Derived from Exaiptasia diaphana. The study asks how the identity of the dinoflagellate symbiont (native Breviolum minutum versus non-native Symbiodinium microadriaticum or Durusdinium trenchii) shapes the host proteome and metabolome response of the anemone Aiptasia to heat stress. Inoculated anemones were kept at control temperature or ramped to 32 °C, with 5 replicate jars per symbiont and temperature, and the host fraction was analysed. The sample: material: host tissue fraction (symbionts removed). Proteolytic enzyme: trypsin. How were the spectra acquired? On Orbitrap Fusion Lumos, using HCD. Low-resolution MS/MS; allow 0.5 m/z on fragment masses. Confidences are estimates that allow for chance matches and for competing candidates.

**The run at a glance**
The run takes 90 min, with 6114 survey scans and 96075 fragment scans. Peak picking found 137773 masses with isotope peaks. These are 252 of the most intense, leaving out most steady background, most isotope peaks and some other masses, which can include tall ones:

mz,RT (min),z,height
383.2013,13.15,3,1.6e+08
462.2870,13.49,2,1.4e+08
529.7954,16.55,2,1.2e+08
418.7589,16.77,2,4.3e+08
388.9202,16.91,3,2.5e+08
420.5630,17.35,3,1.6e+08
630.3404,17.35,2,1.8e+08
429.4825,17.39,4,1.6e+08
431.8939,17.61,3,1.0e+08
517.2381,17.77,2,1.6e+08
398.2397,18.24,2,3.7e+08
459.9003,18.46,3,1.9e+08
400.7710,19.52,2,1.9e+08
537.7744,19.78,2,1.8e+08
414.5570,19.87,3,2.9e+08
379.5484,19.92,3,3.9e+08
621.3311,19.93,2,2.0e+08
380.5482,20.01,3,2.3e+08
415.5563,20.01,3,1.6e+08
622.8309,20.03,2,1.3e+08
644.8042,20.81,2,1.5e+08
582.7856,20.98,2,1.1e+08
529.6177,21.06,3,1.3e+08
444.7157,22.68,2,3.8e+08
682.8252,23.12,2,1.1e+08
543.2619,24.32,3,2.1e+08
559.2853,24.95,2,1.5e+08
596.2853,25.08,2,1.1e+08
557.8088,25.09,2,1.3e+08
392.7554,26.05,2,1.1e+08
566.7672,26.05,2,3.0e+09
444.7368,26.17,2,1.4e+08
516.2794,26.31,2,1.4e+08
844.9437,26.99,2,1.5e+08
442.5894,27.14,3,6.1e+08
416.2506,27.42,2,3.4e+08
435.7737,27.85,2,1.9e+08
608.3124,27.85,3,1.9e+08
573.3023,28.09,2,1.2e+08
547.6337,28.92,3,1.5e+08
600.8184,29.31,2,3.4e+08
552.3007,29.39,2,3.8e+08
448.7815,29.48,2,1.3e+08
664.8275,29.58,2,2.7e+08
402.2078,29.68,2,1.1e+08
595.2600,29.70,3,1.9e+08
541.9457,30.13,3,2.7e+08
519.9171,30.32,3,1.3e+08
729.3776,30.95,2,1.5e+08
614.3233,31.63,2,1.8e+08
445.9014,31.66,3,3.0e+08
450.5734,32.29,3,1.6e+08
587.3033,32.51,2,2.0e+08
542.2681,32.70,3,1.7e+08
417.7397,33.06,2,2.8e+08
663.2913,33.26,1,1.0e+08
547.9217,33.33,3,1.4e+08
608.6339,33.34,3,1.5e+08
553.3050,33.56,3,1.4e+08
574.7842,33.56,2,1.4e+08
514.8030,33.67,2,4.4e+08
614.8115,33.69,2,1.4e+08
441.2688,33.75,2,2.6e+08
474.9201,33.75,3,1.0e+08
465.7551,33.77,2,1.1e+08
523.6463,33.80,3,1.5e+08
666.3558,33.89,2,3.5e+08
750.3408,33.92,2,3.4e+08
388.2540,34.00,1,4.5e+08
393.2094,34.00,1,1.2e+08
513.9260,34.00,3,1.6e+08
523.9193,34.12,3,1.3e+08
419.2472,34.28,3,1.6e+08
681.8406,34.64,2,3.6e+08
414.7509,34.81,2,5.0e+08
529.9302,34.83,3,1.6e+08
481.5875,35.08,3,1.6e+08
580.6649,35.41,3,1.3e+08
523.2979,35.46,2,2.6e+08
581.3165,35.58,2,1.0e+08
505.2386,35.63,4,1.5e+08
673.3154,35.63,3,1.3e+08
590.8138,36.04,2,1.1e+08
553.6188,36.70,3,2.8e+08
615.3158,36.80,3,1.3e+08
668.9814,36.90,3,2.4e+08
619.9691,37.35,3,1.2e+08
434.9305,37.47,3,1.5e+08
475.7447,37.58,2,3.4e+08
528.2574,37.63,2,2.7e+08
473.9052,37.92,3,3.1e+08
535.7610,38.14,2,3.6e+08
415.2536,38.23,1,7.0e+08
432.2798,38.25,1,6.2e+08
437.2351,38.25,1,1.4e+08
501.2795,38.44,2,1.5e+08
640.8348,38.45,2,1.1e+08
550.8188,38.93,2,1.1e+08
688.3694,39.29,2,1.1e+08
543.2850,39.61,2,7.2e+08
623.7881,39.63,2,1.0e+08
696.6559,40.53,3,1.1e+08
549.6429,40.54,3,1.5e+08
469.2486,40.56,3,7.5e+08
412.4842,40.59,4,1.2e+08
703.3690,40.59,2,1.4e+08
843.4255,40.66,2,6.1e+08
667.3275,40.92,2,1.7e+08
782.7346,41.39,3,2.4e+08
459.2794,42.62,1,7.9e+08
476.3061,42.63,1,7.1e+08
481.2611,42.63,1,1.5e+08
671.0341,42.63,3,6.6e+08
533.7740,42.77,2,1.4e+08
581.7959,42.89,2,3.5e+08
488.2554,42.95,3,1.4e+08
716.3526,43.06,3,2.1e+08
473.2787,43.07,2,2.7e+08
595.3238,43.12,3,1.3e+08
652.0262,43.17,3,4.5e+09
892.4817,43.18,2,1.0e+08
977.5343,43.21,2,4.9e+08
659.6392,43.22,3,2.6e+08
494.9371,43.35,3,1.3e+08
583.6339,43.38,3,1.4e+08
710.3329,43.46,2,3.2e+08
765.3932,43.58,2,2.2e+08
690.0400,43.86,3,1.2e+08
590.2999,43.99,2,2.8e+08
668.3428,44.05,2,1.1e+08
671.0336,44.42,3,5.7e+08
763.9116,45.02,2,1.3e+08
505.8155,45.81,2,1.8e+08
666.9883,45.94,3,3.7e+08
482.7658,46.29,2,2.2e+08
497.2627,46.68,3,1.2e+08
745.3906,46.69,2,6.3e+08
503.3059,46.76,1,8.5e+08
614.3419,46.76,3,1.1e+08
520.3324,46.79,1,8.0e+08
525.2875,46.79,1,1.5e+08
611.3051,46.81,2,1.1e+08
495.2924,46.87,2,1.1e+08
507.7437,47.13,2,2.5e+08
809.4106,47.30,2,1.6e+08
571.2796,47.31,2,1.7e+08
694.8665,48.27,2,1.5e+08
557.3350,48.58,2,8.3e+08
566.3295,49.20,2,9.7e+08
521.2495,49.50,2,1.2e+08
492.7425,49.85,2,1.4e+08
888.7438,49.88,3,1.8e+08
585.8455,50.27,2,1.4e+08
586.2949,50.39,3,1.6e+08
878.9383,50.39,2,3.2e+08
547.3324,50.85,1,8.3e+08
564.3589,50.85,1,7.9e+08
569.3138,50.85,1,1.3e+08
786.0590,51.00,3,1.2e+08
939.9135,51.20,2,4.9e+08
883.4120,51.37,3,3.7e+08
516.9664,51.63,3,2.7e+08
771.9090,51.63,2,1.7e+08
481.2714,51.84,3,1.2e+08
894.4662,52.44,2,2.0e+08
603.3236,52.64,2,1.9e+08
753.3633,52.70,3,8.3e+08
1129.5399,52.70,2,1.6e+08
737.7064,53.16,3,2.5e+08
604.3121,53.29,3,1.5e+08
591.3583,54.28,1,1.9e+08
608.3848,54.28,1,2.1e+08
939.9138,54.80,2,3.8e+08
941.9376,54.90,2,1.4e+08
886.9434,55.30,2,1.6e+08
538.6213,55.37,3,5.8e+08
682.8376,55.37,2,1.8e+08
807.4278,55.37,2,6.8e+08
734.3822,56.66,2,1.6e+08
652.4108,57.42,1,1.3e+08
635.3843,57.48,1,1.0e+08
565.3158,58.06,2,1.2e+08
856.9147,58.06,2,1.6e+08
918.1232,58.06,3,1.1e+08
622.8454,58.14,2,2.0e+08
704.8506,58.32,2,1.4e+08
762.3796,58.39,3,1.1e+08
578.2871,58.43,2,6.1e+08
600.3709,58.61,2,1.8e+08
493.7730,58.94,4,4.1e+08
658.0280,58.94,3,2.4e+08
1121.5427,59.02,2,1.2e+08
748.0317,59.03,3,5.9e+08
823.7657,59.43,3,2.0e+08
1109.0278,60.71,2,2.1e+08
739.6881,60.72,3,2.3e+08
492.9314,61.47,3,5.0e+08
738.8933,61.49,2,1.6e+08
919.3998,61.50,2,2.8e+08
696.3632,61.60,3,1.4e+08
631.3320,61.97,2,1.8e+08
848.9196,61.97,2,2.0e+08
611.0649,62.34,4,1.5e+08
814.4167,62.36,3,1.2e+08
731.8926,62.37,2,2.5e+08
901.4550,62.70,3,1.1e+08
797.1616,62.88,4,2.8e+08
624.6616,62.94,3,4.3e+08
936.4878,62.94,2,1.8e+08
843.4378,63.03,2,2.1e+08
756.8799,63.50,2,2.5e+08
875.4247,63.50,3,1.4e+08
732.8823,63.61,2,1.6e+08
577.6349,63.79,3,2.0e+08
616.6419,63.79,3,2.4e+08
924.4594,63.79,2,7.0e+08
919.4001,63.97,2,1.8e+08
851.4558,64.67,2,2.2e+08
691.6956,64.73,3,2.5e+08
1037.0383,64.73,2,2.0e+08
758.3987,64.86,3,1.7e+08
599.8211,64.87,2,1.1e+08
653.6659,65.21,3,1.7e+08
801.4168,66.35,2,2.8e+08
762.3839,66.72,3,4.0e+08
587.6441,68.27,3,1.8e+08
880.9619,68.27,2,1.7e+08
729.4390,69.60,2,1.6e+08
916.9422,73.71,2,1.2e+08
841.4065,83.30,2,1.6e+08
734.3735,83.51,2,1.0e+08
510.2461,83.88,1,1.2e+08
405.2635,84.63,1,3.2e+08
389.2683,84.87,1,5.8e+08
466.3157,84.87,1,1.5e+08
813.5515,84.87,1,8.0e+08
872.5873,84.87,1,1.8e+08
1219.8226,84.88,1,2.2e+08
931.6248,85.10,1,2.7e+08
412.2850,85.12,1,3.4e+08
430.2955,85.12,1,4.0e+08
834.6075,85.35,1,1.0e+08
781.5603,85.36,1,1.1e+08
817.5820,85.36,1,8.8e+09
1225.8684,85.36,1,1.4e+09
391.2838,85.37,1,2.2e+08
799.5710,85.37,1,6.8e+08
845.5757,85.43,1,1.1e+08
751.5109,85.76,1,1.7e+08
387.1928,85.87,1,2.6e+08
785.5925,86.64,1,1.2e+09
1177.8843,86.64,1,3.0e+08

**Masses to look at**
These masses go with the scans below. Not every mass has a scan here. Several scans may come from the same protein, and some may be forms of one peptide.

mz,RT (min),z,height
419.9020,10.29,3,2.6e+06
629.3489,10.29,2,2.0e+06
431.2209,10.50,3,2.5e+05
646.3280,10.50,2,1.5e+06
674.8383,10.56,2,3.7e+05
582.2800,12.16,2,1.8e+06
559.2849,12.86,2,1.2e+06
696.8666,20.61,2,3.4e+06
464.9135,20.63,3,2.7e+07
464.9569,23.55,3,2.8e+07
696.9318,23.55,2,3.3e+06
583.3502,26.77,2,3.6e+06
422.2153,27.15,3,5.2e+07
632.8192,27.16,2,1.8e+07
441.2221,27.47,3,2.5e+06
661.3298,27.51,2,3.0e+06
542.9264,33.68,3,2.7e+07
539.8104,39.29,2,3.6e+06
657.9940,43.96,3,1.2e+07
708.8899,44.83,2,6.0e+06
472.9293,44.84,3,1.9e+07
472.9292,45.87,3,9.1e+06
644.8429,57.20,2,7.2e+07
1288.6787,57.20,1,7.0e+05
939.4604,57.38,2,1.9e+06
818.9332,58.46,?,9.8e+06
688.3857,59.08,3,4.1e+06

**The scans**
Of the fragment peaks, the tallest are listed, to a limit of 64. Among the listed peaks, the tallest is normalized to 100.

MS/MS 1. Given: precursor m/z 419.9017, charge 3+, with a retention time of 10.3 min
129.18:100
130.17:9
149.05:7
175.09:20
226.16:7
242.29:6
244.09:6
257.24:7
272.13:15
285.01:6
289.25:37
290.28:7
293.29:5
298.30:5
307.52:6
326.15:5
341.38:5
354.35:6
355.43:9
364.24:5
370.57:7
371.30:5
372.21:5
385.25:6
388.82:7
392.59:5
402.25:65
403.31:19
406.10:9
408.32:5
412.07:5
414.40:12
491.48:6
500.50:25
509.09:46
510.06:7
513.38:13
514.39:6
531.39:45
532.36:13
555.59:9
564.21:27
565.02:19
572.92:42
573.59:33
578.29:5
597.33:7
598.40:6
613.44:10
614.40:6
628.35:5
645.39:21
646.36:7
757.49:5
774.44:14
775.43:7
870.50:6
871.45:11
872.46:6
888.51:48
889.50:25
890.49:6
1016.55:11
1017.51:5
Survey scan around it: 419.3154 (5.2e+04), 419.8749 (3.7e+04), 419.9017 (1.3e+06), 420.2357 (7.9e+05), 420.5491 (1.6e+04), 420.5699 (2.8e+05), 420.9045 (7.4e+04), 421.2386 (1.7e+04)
Likeliest peptide: LKKNENELNR
How sure: 0.99
Also possible: none in contention
Source protein: Uncharacterized protein (A0A913YR76)
Labelled peaks: 402.25 -> y3, 888.51 -> y7, 509.09 -> y8 2+, 531.39 -> y4, 572.92 -> y9 2+, 289.25 -> y2, 889.50 -> y7 M+1, 645.39 -> y5, 175.09 -> y1, 403.31 -> y3 M+1, 272.13 -> y2-NH3, 774.44 -> y6, 513.38 -> y4-H2O, 532.36 -> y4 M+1, 871.45 -> y7-NH3, 1016.55 -> y8, 613.44 -> b5, 355.43 -> b6-H2O 2+, 646.36 -> y5 M+1, 775.43 -> y6 M+1, 242.29 -> b2, 870.50 -> y7-H2O, 385.25 -> y3-NH3, 872.46 -> y7-NH3 M+1, 364.24 -> b6 2+, 1017.51 -> y8 M+1, 628.35 -> y5-NH3

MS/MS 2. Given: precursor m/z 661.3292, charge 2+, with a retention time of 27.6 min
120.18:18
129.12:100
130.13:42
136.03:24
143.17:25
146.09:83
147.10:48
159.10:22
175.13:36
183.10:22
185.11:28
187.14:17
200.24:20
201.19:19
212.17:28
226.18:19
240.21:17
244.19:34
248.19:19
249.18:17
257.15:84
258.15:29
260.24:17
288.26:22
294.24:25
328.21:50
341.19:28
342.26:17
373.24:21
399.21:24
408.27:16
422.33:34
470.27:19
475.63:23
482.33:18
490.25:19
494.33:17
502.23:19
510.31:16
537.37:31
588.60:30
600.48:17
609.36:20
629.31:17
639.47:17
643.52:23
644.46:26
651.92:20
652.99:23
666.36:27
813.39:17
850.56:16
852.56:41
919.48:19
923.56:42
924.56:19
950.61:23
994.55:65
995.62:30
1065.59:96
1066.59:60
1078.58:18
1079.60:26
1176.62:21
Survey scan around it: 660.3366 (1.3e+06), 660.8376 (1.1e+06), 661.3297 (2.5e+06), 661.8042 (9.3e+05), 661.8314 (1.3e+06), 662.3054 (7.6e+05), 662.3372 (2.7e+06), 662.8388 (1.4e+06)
Likeliest peptide: (+57.02)-AQAAAWEDKFK
How sure: 0.85
Also possible: another sequence or form (0.15)
Source protein: Uncharacterized protein (A0A913YR76)
Labelled peaks: 129.12 -> b1, 1065.59 -> y9, 257.15 -> b2, 994.55 -> y8, 1066.59 -> y9 M+1, 328.21 -> b3, 923.56 -> y7, 852.56 -> y6, 422.33 -> y3, 537.37 -> y4, 588.60 -> b10 2+ or y10-H2O 2+, 995.62 -> y8 M+1, 666.36 -> y5, 294.24 -> y2, 399.21 -> b4, 159.10 -> immonium W, 1176.62 -> y10-NH3, 924.56 -> y7 M+1, 470.27 -> b5, 120.18 -> immonium F, 240.21 -> b2-NH3

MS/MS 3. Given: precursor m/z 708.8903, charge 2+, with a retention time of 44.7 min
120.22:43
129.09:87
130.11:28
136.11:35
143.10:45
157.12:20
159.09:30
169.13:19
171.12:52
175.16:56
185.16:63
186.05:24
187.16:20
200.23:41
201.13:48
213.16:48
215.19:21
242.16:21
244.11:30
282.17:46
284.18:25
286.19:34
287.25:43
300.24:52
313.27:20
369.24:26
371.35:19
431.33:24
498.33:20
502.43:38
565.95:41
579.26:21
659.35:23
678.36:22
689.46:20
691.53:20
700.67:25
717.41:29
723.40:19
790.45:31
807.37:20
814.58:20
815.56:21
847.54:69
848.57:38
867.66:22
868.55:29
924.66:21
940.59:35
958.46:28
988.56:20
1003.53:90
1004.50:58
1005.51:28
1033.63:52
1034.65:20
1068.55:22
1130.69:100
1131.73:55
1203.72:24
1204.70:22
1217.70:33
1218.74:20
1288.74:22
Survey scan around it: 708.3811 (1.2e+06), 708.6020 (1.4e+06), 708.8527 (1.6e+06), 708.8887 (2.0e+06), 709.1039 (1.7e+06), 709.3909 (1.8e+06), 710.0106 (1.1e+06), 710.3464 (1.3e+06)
Likeliest peptide: KASPWGGFVNVVR
How sure: 0.99
Also possible: none in contention
Source protein: Uncharacterized protein (A0A913YR76)
Labelled peaks: 1130.69 -> y10, 847.54 -> y8, 175.16 -> y1, 1131.73 -> y10 M+1, 1033.63 -> y9, 120.22 -> immonium F, 287.25 -> b3, 565.95 -> y10 2+, 200.23 -> b2, 848.57 -> y8 M+1, 1217.70 -> y11, 790.45 -> y7, 159.09 -> immonium W, 1288.74 -> y12, 1034.65 -> y9 M+1, 1218.74 -> y11 M+1, 157.12 -> y1-H2O

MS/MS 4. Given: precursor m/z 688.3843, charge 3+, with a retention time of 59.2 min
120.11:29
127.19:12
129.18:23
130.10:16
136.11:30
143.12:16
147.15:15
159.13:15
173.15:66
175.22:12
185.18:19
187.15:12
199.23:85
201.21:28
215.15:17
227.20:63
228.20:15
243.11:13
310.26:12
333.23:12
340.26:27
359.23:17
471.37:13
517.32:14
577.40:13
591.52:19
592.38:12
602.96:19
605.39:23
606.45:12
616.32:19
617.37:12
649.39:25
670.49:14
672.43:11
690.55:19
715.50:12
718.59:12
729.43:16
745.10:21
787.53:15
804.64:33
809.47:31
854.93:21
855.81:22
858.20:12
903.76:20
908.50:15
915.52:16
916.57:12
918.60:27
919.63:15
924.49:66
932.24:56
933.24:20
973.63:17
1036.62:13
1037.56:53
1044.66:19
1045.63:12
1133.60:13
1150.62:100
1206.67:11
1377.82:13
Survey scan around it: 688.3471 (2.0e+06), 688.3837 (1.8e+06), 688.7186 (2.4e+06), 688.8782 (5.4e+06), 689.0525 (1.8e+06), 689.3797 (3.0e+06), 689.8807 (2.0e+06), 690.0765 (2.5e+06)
Likeliest peptide: SLGPTTEPVHASVLLLDSVK
How sure: 0.99
Also possible: none in contention
Source protein: Ig-like domain-containing protein (A0A913XLF9)
Labelled peaks: 173.15 -> a2, 932.24 -> y18 2+, 804.64 -> y15 2+, 201.21 -> b2, 129.18 -> y1-H2O, 745.10 -> y14-H2O 2+, 854.93 -> y16 2+, 903.76 -> y17 2+, 1044.66 -> y10, 591.52 -> y11 2+, 602.96 -> y17 3+, 973.63 -> y9, 787.53 -> y7, 147.15 -> y1, 1377.82 -> y13, 333.23 -> y3, 1045.63 -> y10 M+1

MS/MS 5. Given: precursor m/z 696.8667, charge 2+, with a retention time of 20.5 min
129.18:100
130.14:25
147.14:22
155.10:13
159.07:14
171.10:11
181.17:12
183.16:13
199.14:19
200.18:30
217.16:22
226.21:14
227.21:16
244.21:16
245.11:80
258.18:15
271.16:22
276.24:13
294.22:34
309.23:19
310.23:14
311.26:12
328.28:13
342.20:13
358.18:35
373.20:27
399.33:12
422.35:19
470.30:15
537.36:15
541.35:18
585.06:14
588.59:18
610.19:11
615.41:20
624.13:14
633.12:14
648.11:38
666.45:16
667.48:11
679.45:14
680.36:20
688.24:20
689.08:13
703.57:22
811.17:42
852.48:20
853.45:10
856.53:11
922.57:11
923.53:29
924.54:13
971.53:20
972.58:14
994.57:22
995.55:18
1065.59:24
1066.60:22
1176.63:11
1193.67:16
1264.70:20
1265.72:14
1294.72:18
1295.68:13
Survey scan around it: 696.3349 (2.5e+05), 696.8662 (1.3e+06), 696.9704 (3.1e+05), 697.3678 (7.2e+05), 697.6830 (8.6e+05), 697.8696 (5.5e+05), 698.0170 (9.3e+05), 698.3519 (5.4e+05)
Against scan 2, this peptide measures about 71.08 Da heavier. Shared peaks include scan 2's y2, y3, y4, y5, y6, y7, y8 and y9. Shifted by that mass: that scan's b1 to 200.18 (b2 here), b2 to 328.28 (b3 here), b3 to 399.33 (b4 here), b4 to 470.30 (b5 here), b5 to 541.35 (b6 here).
Likeliest peptide: KAQAAAWEDKFK
How sure: 0.99
Also possible: none in contention
Source protein: Uncharacterized protein (A0A913YR76)
Labelled peaks: 129.18 -> y1-H2O, 294.22 -> y2, 200.18 -> b2, 923.53 -> y7, 1065.59 -> y9, 147.14 -> y1, 994.57 -> y8, 971.53 -> b9, 1264.70 -> y11, 852.48 -> y6, 422.35 -> y3, 541.35 -> b6, 1193.67 -> y10, 666.45 -> y5, 537.36 -> y4, 470.30 -> b5, 1265.72 -> y11 M+1, 159.07 -> immonium W, 972.58 -> b9 M+1, 633.12 -> y11 2+, 183.16 -> b2-NH3, 276.24 -> y2-H2O, 328.28 -> b3, 924.54 -> y7 M+1, 399.33 -> b4, 856.53 -> b8, 1176.63 -> y10-NH3, 853.45 -> y6 M+1

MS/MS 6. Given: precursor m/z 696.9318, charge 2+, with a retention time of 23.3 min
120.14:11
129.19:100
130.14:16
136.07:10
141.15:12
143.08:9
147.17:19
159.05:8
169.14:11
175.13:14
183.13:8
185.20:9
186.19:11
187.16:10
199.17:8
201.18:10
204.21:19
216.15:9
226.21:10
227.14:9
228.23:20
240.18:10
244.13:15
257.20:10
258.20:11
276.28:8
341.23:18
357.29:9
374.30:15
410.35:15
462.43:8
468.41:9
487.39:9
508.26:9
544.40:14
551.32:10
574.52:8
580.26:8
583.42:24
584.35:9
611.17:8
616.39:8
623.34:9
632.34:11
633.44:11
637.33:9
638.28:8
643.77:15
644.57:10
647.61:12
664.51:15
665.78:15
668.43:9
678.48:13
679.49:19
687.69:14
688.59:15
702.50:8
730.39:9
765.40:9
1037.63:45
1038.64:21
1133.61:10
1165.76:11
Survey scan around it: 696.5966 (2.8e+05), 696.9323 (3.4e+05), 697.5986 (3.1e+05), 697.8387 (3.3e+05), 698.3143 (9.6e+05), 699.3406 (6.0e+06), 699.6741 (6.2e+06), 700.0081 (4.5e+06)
Likeliest peptide: VKKPENPLIGIGK
How sure: 0.99
Also possible: none in contention
Source protein: Uncharacterized protein (A0A913YR76)
Labelled peaks: 129.19 -> y1-H2O, 1037.63 -> y10, 583.42 -> y6-NH3 or y11 2+, 1038.64 -> y10 M+1, 228.23 -> b2, 679.49 -> b6-NH3 or y7-H2O, 147.17 -> y1, 204.21 -> y2, 374.30 -> y4, 678.48 -> b6-H2O, 647.61 -> y12 2+, 186.19 -> y2-H2O, 1165.76 -> y11, 487.39 -> y5, 668.43 -> a6, 357.29 -> y4-NH3, 574.52 -> y11-H2O 2+

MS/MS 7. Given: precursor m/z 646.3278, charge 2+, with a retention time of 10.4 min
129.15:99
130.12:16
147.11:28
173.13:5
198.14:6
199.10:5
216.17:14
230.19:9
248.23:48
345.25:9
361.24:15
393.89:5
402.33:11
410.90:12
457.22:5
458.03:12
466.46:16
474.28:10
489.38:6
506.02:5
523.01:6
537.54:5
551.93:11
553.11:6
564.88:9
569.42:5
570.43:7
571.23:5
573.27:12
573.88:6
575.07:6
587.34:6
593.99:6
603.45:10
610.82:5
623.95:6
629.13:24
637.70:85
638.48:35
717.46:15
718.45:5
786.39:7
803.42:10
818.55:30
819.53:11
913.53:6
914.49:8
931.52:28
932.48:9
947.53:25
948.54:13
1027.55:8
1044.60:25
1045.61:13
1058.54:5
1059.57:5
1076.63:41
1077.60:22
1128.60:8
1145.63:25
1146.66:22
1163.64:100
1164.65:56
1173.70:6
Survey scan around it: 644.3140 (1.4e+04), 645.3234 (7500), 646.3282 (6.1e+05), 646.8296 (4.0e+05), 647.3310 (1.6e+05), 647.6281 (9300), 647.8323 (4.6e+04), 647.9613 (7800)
Likeliest peptide: KSEETNNQLTK
How sure: 0.99
Also possible: none in contention
Source protein: Uncharacterized protein (A0A913YR76)
Labelled peaks: 1163.64 -> y10, 129.15 -> y1-H2O, 637.70 -> p-H2O 2+, 1164.65 -> y10 M+1, 248.23 -> y2, 1076.63 -> y9, 818.55 -> y7, 931.52 -> b8, 147.11 -> y1, 1145.63 -> b10, 947.53 -> y8, 1044.60 -> b9, 1146.66 -> b10 M+1, 1077.60 -> y9 M+1, 466.46 -> b8 2+, 717.46 -> y6, 361.24 -> y3, 216.17 -> b2, 1045.61 -> b9 M+1, 948.54 -> y8 M+1, 402.33 -> b7 2+, 819.53 -> y7 M+1, 474.28 -> b4, 603.45 -> y5, 803.42 -> b7, 230.19 -> y2-H2O, 932.48 -> b8 M+1, 345.25 -> b3, 1027.55 -> b9-NH3, 914.49 -> b8-NH3, 1128.60 -> b10-NH3, 786.39 -> b7-NH3, 489.38 -> y4, 198.14 -> b2-H2O, 913.53 -> b8-H2O, 718.45 -> y6 M+1, 1059.57 -> y9-NH3, 457.22 -> b4-NH3, 1058.54 -> y9-H2O

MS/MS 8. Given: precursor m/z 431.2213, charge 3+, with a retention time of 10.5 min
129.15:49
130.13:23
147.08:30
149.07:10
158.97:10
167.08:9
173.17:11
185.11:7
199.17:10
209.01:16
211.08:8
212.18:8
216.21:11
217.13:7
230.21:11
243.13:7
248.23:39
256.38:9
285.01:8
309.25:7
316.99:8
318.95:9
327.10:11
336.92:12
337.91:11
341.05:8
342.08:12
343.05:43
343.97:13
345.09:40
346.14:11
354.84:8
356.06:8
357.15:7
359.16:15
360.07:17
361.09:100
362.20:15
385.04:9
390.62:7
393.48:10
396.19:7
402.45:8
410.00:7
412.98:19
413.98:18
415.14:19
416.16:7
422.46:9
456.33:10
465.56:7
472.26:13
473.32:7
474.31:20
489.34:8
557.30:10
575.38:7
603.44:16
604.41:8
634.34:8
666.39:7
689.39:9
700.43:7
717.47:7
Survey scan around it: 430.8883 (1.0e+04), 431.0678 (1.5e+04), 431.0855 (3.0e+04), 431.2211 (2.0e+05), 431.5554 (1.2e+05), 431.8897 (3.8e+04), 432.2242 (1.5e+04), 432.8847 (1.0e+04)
Same neutral mass as scan 7, in a different charge state and at about the same time. The peaks in common include that scan's b2, b7 2+, y1, y2, y4, y5 and y6.
Likeliest peptide: KSEETNNQLTK
How sure: 0.99
Also possible: none in contention
Source protein: Uncharacterized protein (A0A913YR76)
Labelled peaks: 129.15 -> y1-H2O, 345.09 -> b6 2+ or b3, 248.23 -> y2, 147.08 -> y1, 474.31 -> b4 or y8 2+, 603.44 -> y5, 359.16 -> y6 2+, 216.21 -> b2, 173.17 -> b3 2+, 230.21 -> y2-H2O, 557.30 -> b5-H2O, 199.17 -> b2-NH3, 689.39 -> b6, 489.34 -> y4, 604.41 -> y5 M+1, 402.45 -> b7 2+, 575.38 -> b5, 700.43 -> y6-NH3, 410.00 -> y7 2+, 717.47 -> y6

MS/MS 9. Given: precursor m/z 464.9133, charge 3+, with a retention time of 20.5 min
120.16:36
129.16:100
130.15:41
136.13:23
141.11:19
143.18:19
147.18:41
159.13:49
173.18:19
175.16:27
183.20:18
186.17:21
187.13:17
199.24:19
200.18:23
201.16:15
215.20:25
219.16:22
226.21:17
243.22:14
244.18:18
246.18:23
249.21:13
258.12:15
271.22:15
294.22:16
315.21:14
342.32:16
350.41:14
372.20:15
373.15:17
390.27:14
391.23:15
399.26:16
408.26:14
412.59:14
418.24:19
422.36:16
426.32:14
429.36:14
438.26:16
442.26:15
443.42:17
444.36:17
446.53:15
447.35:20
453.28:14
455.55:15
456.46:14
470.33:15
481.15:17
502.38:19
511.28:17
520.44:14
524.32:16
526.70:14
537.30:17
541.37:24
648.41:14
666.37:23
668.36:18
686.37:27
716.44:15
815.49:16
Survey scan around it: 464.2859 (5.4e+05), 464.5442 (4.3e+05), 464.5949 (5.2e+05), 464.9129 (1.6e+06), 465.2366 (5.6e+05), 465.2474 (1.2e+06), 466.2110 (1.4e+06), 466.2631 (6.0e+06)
Same neutral mass as scan 5, in a different charge state and at about the same time. Shared peaks include scan 5's b4, b5, b6, y1, y2, y3, y4 and y5.
Likeliest peptide: KAQAAAWEDKFK
How sure: 0.99
Also possible: none in contention
Source protein: Uncharacterized protein (A0A913YR76)
Labelled peaks: 129.16 -> y1-H2O, 159.13 -> immonium W, 147.18 -> y1, 120.16 -> immonium F, 541.37 -> b6, 200.18 -> b2, 666.37 -> y5, 183.20 -> b2-NH3, 537.30 -> y4, 422.36 -> y3, 294.22 -> y2, 399.26 -> b4, 470.33 -> b5, 271.22 -> b6 2+, 648.41 -> y5-H2O, 453.28 -> b5-NH3 or y7-H2O 2+

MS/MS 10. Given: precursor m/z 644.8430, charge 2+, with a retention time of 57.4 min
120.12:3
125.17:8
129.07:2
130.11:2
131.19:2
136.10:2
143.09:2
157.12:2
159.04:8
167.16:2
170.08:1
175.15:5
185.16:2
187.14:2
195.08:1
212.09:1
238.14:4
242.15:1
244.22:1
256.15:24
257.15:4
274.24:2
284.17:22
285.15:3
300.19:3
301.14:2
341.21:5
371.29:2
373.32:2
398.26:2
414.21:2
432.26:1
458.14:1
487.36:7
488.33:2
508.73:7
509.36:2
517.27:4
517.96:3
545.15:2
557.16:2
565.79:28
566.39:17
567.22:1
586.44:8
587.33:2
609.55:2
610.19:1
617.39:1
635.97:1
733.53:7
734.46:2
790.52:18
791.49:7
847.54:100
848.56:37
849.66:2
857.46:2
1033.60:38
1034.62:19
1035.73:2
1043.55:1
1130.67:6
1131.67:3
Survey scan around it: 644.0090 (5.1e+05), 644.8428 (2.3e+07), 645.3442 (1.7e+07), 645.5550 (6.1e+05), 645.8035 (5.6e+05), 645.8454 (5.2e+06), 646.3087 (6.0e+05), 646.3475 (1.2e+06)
Relative to scan 3, this peptide measures about 128.09 Da lighter. The peaks in common include that scan's y1, y7, y8, y9, y10 and y10 2+.
Likeliest peptide: ASPWGGFVNVVR
How sure: 0.99
Also possible: none in contention
Source protein: Uncharacterized protein (A0A913YR76)
Labelled peaks: 847.54 -> y8, 1033.60 -> y9, 848.56 -> y8 M+1, 565.79 -> y10 2+, 256.15 -> b3, 1034.62 -> y9 M+1, 790.52 -> y7, 586.44 -> y5, 733.53 -> y6, 791.49 -> y7 M+1, 487.36 -> y4, 1130.67 -> y10, 175.15 -> y1, 238.14 -> b3-H2O, 517.27 -> y9 2+, 120.12 -> immonium F, 1131.67 -> y10 M+1, 414.21 -> a4, 587.33 -> y5 M+1, 373.32 -> y3, 734.46 -> y6 M+1, 488.33 -> y4 M+1, 274.24 -> y2

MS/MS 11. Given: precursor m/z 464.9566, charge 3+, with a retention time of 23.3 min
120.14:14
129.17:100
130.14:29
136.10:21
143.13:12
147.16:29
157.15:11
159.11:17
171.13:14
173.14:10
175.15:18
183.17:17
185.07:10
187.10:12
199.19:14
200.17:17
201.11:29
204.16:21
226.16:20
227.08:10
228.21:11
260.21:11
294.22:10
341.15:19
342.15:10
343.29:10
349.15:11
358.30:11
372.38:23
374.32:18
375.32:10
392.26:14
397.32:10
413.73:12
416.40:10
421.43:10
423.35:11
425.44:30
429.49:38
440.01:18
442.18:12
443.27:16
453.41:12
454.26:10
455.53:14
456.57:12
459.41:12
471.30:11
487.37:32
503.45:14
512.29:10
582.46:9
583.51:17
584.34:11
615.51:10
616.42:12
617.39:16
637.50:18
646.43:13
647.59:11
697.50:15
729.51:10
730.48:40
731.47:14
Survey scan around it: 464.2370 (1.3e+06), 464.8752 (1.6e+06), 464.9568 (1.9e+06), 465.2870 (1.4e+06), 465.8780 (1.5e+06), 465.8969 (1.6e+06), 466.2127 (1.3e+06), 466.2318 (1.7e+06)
The same neutral mass as scan 6, at another charge and at about the same time. Shared peaks include scan 6's b2, y1, y2, y4 and y5.
Likeliest peptide: VKKPENPLIGIGK
How sure: 0.99
Also possible: none in contention
Source protein: Uncharacterized protein (A0A913YR76)
Labelled peaks: 129.17 -> y1-H2O, 487.37 -> y5, 147.16 -> y1, 204.16 -> y2, 374.32 -> y4, 583.51 -> y11 2+, 200.17 -> a2, 697.50 -> y7, 187.10 -> y2-NH3, 453.41 -> b4, 228.21 -> b2, 582.46 -> b5

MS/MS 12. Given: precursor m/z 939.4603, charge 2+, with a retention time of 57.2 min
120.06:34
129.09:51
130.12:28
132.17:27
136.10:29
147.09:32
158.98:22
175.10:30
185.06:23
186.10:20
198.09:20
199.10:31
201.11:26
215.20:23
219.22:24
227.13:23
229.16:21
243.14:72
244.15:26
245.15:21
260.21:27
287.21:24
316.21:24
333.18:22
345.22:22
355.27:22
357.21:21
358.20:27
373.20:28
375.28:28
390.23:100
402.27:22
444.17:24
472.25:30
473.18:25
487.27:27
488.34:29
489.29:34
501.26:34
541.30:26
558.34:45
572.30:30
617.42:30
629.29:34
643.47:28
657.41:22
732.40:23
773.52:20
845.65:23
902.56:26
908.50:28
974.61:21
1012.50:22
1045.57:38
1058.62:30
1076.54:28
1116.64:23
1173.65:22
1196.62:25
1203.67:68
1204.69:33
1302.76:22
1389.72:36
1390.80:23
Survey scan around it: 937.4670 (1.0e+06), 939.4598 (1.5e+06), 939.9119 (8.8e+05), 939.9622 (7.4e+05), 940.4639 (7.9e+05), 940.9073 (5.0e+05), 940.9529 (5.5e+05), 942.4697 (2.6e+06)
Likeliest peptide: unassigned

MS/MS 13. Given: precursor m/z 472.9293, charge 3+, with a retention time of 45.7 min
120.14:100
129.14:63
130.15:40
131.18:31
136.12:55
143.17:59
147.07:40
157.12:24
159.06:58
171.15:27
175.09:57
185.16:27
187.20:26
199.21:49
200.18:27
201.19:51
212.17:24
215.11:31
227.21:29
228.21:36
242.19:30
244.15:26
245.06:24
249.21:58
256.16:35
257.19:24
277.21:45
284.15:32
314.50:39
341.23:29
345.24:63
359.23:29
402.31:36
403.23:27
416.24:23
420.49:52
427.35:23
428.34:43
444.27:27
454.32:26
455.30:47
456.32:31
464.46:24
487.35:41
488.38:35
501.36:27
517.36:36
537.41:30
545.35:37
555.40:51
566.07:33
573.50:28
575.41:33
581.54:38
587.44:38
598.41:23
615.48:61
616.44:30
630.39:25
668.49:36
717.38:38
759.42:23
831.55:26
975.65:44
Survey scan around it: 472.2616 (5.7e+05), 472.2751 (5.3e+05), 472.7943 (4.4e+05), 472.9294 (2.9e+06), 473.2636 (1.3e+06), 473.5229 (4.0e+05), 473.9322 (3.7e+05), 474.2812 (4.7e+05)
Relative to scan 10, the neutral mass is about 128.09 Da heavier. Recurring here: scan 10's b3. Moved by the same mass, divided by the ion's charge: scan 10's y2 to 402.31 (y3 here), y3 to 501.36 (y4 here), y4 to 615.48 (y5 here), y8 to 975.65 (y9 here), y9 2+ to 581.54 (y10 2+ here).
Likeliest peptide: ASPWGGFVNVVRK
How sure: 0.95
Also possible: none in contention
Source protein: Uncharacterized protein (A0A913YR76)
Labelled peaks: 120.14 -> immonium F, 615.48 -> y5, 420.49 -> y11 3+, 975.65 -> y9, 147.07 -> y1, 581.54 -> y10 2+, 402.31 -> y3, 228.21 -> a3, 256.16 -> b3, 616.44 -> y5 M+1, 501.36 -> y4, 598.41 -> y5-NH3

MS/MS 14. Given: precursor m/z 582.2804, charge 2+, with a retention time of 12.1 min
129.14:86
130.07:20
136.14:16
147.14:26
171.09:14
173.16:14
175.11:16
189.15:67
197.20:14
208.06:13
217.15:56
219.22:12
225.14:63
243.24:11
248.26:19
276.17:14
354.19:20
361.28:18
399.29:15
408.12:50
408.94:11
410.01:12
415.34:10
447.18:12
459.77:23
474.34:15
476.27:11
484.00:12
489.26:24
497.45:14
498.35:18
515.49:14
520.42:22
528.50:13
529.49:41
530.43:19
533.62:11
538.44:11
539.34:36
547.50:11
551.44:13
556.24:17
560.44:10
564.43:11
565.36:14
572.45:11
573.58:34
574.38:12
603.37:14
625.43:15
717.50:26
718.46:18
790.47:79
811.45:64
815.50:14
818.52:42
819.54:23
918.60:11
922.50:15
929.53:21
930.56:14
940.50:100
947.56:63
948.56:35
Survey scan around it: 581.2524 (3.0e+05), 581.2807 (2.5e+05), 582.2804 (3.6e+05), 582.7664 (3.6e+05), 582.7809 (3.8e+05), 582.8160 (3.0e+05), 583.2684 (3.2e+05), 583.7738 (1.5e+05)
Compared with scan 7, this peptide measures about 128.09 Da lighter. The peaks in common include scan 7's y1, y2, y3, y4, y5, y6, y7 and y8. Shifted by that mass: scan 7's b3 to 217.15 (b2 here).
Likeliest peptide: SEETNNQLTK
How sure: 0.99
Also possible: none in contention
Source protein: Uncharacterized protein (A0A913YR76)
Labelled peaks: 129.14 -> y1-H2O, 189.15 -> a2, 947.56 -> y8, 217.15 -> b2, 818.52 -> y7, 948.56 -> y8 M+1, 573.58 -> p-H2O 2+, 717.50 -> y6, 147.14 -> y1, 489.26 -> y4, 819.54 -> y7 M+1, 929.53 -> y8-H2O, 248.26 -> y2, 361.28 -> y3, 474.34 -> y8 2+, 603.37 -> y5, 447.18 -> b4, 410.01 -> y7 2+

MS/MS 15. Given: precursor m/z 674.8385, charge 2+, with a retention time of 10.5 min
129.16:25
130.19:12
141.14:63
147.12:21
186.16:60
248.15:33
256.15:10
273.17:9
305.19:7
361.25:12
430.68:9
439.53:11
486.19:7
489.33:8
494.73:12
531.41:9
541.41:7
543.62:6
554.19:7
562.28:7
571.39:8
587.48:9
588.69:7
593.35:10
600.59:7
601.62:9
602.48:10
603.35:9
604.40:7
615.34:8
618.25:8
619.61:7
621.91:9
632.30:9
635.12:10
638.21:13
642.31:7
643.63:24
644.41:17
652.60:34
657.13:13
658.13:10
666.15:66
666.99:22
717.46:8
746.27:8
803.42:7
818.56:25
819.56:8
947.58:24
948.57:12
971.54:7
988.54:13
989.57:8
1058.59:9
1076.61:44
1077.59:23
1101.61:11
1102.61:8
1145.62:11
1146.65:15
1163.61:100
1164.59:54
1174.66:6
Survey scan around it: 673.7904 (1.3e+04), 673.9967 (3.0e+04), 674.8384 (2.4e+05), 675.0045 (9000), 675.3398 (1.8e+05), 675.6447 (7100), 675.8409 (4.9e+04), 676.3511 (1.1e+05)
Against scan 8, this peptide measures about 57.02 Da heavier. Shared peaks include that scan's y1, y2, y4 and y6. Shifted by that mass: that scan's b2 to 273.17, b5 to 632.30, b6 to 746.27.
Likeliest peptide: (+57.02)-KSEETNNQLTK
How sure: 0.85
Also possible: K(+57.02)SEETNNQLTK (0.05)
The fragments leave the site open.
Source protein: Uncharacterized protein (A0A913YR76)
Labelled peaks (best match): 1163.61 -> y10, 666.15 -> p-H2O 2+, 186.16 -> b1, 1164.59 -> y10 M+1, 1076.61 -> y9, 248.15 -> y2, 818.56 -> y7, 129.16 -> y1-H2O, 947.58 -> y8, 1077.59 -> y9 M+1, 147.12 -> y1, 1146.65 -> y10-NH3, 988.54 -> b8, 361.25 -> y3, 948.57 -> y8 M+1, 1101.61 -> b9, 1145.62 -> y10-H2O, 256.15 -> b2-NH3, 531.41 -> b4, 1058.59 -> y9-H2O, 273.17 -> b2, 632.30 -> b5, 717.46 -> y6, 1102.61 -> b9 M+1, 819.56 -> y7 M+1, 989.57 -> b8 M+1, 746.27 -> b6, 615.34 -> b5-NH3, 489.33 -> y4, 971.54 -> b8-NH3, 1174.66 -> a10

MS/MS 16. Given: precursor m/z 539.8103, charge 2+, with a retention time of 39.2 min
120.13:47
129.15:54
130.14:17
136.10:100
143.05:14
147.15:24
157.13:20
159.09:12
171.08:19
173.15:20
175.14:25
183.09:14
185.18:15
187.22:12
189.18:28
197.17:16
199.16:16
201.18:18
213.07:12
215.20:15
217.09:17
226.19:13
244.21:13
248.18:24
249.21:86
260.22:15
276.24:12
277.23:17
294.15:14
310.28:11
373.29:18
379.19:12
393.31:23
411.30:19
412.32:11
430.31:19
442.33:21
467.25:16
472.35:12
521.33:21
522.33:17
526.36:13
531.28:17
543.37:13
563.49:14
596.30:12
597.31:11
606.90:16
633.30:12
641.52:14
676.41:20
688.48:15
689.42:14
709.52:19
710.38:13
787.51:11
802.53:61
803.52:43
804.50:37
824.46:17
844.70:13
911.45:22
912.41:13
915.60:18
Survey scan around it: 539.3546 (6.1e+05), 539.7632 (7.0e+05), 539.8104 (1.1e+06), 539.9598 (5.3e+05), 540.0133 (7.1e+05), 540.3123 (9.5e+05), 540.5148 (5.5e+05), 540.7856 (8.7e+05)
Likeliest peptide: YLNSEVLLK
How sure: 0.99
Also possible: none in contention
Source protein: Ig-like domain-containing protein (A0A913XLF9)
Labelled peaks: 249.21 -> a2, 802.53 -> y7, 129.15 -> y1-H2O, 147.15 -> y1, 373.29 -> y3 or b3-H2O, 915.60 -> y8, 277.23 -> b2, 688.48 -> y6, 260.22 -> y2, 472.35 -> y4

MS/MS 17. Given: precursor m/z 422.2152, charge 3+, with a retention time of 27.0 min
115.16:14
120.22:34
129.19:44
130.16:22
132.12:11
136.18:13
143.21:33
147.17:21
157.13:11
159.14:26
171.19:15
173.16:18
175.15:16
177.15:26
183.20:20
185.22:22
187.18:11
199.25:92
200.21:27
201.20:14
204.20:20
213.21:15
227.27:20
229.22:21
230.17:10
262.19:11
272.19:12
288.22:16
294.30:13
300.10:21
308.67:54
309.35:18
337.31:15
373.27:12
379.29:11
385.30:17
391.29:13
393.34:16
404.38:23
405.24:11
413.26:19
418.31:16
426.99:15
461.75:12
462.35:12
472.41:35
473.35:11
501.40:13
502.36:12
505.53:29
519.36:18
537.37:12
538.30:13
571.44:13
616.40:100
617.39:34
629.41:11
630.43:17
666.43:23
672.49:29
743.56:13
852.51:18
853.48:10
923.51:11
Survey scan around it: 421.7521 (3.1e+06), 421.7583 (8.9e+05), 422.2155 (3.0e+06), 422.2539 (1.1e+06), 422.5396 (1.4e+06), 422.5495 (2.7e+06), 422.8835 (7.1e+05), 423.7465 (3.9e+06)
Relative to scan 2, the neutral mass is about 57.02 Da lighter. Shared peaks include that scan's y2, y4, y5, y6 and y7. Moved by the same mass: that scan's b5 to 413.26.
Likeliest peptide: AQAAAWEDKFK
How sure: 0.99
Also possible: none in contention
Source protein: Uncharacterized protein (A0A913YR76)
Labelled peaks: 308.67 -> y7 3+, 129.19 -> y1-H2O, 120.22 -> immonium F, 159.14 -> immonium W, 666.43 -> y5, 147.17 -> y1, 413.26 -> b5, 519.36 -> y4-H2O, 852.51 -> y6, 426.99 -> y6 2+, 294.30 -> y2, 537.37 -> y4, 462.35 -> y7 2+, 923.51 -> y7, 853.48 -> y6 M+1

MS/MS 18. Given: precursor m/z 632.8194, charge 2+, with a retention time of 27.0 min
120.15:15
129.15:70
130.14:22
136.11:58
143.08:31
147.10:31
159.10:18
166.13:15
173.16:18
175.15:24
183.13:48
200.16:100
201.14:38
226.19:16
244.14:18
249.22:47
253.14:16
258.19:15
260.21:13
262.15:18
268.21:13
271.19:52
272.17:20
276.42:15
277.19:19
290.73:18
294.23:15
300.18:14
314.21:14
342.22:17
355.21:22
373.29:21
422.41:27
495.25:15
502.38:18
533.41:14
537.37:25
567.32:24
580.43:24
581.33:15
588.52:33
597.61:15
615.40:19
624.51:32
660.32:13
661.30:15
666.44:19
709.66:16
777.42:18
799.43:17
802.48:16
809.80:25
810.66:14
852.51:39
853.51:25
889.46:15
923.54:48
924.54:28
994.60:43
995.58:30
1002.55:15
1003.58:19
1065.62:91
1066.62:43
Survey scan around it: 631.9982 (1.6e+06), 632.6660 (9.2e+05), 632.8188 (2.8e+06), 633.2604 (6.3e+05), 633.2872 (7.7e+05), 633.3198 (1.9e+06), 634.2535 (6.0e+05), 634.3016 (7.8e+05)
The same neutral mass as scan 17, in a different charge state and at about the same time. The peaks in common include that scan's y1, y2, y4, y5, y6 and y7.
Likeliest peptide: AQAAAWEDKFK
How sure: 0.99
Also possible: none in contention
Source protein: Uncharacterized protein (A0A913YR76)
Labelled peaks: 200.16 -> b2, 1065.62 -> y9, 129.15 -> y1-H2O, 271.19 -> b3, 183.13 -> b2-NH3, 923.54 -> y7, 1066.62 -> y9 M+1, 994.60 -> y8, 852.51 -> y6, 147.10 -> y1, 995.58 -> y8 M+1, 924.54 -> y7 M+1, 422.41 -> y3, 853.51 -> y6 M+1, 537.37 -> y4, 666.44 -> y5, 277.19 -> y2-NH3, 159.10 -> immonium W, 342.22 -> b4, 253.14 -> b3-H2O, 597.61 -> y10 2+, 294.23 -> y2, 120.15 -> immonium F, 314.21 -> a4, 533.41 -> y9 2+

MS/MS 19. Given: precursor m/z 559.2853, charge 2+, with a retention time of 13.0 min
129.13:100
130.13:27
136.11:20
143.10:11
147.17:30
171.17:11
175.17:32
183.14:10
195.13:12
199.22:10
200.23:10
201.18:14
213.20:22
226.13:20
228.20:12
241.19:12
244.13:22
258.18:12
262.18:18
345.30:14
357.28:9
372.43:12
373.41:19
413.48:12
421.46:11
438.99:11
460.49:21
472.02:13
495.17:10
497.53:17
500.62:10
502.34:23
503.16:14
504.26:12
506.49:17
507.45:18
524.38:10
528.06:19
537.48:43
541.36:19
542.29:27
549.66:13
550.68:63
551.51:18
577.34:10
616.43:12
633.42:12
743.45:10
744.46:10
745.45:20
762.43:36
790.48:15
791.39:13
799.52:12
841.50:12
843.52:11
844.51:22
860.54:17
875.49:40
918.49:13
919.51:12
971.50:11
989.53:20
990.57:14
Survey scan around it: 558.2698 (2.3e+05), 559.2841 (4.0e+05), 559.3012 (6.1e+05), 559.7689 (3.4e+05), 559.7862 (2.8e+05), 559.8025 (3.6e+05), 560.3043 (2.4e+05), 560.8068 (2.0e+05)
Compared with scan 9, this peptide measures about 275.16 Da lighter. Recurring here: scan 9's b6 and y1. Shifted by that mass: scan 9's y4 to 262.18 (y2 here).
Likeliest peptide: KAQAAAWEDK
How sure: 0.99
Also possible: none in contention
Source protein: Uncharacterized protein (A0A913YR76)
Labelled peaks: 129.13 -> y1-H2O, 550.68 -> p-H2O 2+, 147.17 -> y1, 244.13 -> y2-H2O, 989.53 -> y9, 541.36 -> b6, 262.18 -> y2, 790.48 -> y7, 990.57 -> y9 M+1, 918.49 -> y8, 971.50 -> b9, 577.34 -> y4, 524.38 -> b6-NH3, 183.14 -> b2-NH3

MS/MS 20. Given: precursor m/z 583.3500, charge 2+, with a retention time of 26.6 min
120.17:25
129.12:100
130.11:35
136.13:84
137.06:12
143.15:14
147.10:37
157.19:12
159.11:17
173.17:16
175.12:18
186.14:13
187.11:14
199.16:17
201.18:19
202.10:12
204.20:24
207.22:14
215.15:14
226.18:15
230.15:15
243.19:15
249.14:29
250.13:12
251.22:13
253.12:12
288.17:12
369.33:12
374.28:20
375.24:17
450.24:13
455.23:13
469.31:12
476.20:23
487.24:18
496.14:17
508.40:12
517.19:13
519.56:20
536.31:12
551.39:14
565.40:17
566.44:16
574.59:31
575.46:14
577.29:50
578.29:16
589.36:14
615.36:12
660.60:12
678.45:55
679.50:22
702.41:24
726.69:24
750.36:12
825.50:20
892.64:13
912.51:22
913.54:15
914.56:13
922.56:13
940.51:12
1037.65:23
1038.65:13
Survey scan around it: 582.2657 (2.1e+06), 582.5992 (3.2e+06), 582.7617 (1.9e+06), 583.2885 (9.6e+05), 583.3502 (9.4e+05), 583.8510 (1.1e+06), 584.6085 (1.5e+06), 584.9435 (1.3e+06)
Relative to scan 11, the neutral mass is about 227.16 Da lighter. Shared peaks include scan 11's y1, y2, y4 and y5. Shifted by that mass: that scan's b4 to 226.18 (b2 here).
Likeliest peptide: KPENPLIGIGK
How sure: 0.99
Also possible: none in contention
Source protein: Uncharacterized protein (A0A913YR76)
Labelled peaks: 129.12 -> y1-H2O, 147.10 -> y1, 574.59 -> p-H2O 2+, 204.20 -> y2, 1037.65 -> y10, 374.28 -> y4, 519.56 -> y10 2+, 487.24 -> y5, 226.18 -> b2, 187.11 -> y2-NH3, 186.14 -> y2-H2O, 1038.65 -> y10 M+1, 922.56 -> y9-H2O, 940.51 -> y9, 469.31 -> b4

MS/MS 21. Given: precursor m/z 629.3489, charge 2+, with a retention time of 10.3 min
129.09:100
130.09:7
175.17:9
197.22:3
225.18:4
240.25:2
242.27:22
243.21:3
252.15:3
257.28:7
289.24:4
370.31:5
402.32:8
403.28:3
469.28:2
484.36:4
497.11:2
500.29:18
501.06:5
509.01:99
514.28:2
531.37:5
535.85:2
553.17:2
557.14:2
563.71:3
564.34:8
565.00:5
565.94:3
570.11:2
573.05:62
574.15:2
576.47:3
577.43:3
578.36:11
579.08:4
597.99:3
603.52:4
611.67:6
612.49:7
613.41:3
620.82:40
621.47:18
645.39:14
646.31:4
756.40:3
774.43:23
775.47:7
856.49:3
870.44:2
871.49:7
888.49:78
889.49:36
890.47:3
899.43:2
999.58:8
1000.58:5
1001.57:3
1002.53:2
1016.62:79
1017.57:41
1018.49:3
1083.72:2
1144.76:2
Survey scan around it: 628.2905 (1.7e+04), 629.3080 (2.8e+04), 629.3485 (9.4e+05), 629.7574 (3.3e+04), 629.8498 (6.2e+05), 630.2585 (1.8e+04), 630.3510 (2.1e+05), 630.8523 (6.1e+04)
The same neutral mass as scan 1, in a different charge state and at about the same time. The peaks in common include scan 1's y3, y4, y5, y6, y7, y8, y8 2+ and y9 2+.
Likeliest peptide: LKKNENELNR
How sure: 0.99
Also possible: none in contention
Source protein: Uncharacterized protein (A0A913YR76)
Labelled peaks: 509.01 -> y8 2+, 1016.62 -> y8, 888.49 -> y7, 573.05 -> y9 2+, 1017.57 -> y8 M+1, 620.82 -> p-H2O 2+, 889.49 -> y7 M+1, 774.43 -> y6, 242.27 -> b2, 645.39 -> y5, 175.17 -> y1, 402.32 -> y3, 999.58 -> y8-NH3, 775.47 -> y6 M+1, 871.49 -> y7-NH3, 531.37 -> y4, 370.31 -> b3, 1000.58 -> y8-NH3 M+1, 225.18 -> b2-NH3, 289.24 -> y2, 646.31 -> y5 M+1, 484.36 -> b4, 613.41 -> b5, 756.40 -> y6-H2O, 856.49 -> b7, 403.28 -> y3 M+1, 514.28 -> y4-NH3, 1083.72 -> b9, 1144.76 -> y9, 870.44 -> y7-H2O

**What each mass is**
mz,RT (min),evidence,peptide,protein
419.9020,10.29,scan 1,LKKNENELNR,Uncharacterized protein (A0A913YR76)
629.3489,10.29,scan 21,LKKNENELNR,Uncharacterized protein (A0A913YR76)
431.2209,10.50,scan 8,KSEETNNQLTK,Uncharacterized protein (A0A913YR76)
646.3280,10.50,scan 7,KSEETNNQLTK,Uncharacterized protein (A0A913YR76)
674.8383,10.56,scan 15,(+57.02)-KSEETNNQLTK (site uncertain),Uncharacterized protein (A0A913YR76)
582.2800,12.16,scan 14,SEETNNQLTK,Uncharacterized protein (A0A913YR76)
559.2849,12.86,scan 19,KAQAAAWEDK,Uncharacterized protein (A0A913YR76)
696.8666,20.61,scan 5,KAQAAAWEDKFK,Uncharacterized protein (A0A913YR76)
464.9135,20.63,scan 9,KAQAAAWEDKFK,Uncharacterized protein (A0A913YR76)
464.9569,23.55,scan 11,VKKPENPLIGIGK,Uncharacterized protein (A0A913YR76)
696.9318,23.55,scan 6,VKKPENPLIGIGK,Uncharacterized protein (A0A913YR76)
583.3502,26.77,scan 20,KPENPLIGIGK,Uncharacterized protein (A0A913YR76)
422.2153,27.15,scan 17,AQAAAWEDKFK,Uncharacterized protein (A0A913YR76)
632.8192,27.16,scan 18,AQAAAWEDKFK,Uncharacterized protein (A0A913YR76)
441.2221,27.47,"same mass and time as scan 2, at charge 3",(+57.02)-AQAAAWEDKFK,Uncharacterized protein (A0A913YR76)
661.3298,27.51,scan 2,(+57.02)-AQAAAWEDKFK,Uncharacterized protein (A0A913YR76)
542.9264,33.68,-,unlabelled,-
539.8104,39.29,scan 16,YLNSEVLLK,Ig-like domain-containing protein (A0A913XLF9)
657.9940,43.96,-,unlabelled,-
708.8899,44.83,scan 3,KASPWGGFVNVVR,Uncharacterized protein (A0A913YR76)
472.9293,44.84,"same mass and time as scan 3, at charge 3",KASPWGGFVNVVR,Uncharacterized protein (A0A913YR76)
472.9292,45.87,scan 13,ASPWGGFVNVVRK,Uncharacterized protein (A0A913YR76)
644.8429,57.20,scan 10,ASPWGGFVNVVR,Uncharacterized protein (A0A913YR76)
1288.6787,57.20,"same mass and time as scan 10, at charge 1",ASPWGGFVNVVR,Uncharacterized protein (A0A913YR76)
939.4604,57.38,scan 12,unlabelled,-
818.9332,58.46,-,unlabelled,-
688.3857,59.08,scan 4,SLGPTTEPVHASVLLLDSVK,Ig-like domain-containing protein (A0A913XLF9)

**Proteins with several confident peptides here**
- Scans 1, 2, 3, 5, 6, 7, 8, 9, 10, 11, 13, 14, 15, 17, 18, 19, 20 and 21: 11 peptides of Uncharacterized protein (A0A913YR76). These scans cover residues 254-264, 273-282, 316-340 and 359-371 of its 447 residues.
- Scans 4 and 16: 2 peptides of Ig-like domain-containing protein (A0A913XLF9). These scans cover residues 264-283 and 872-880 of its 1095 residues.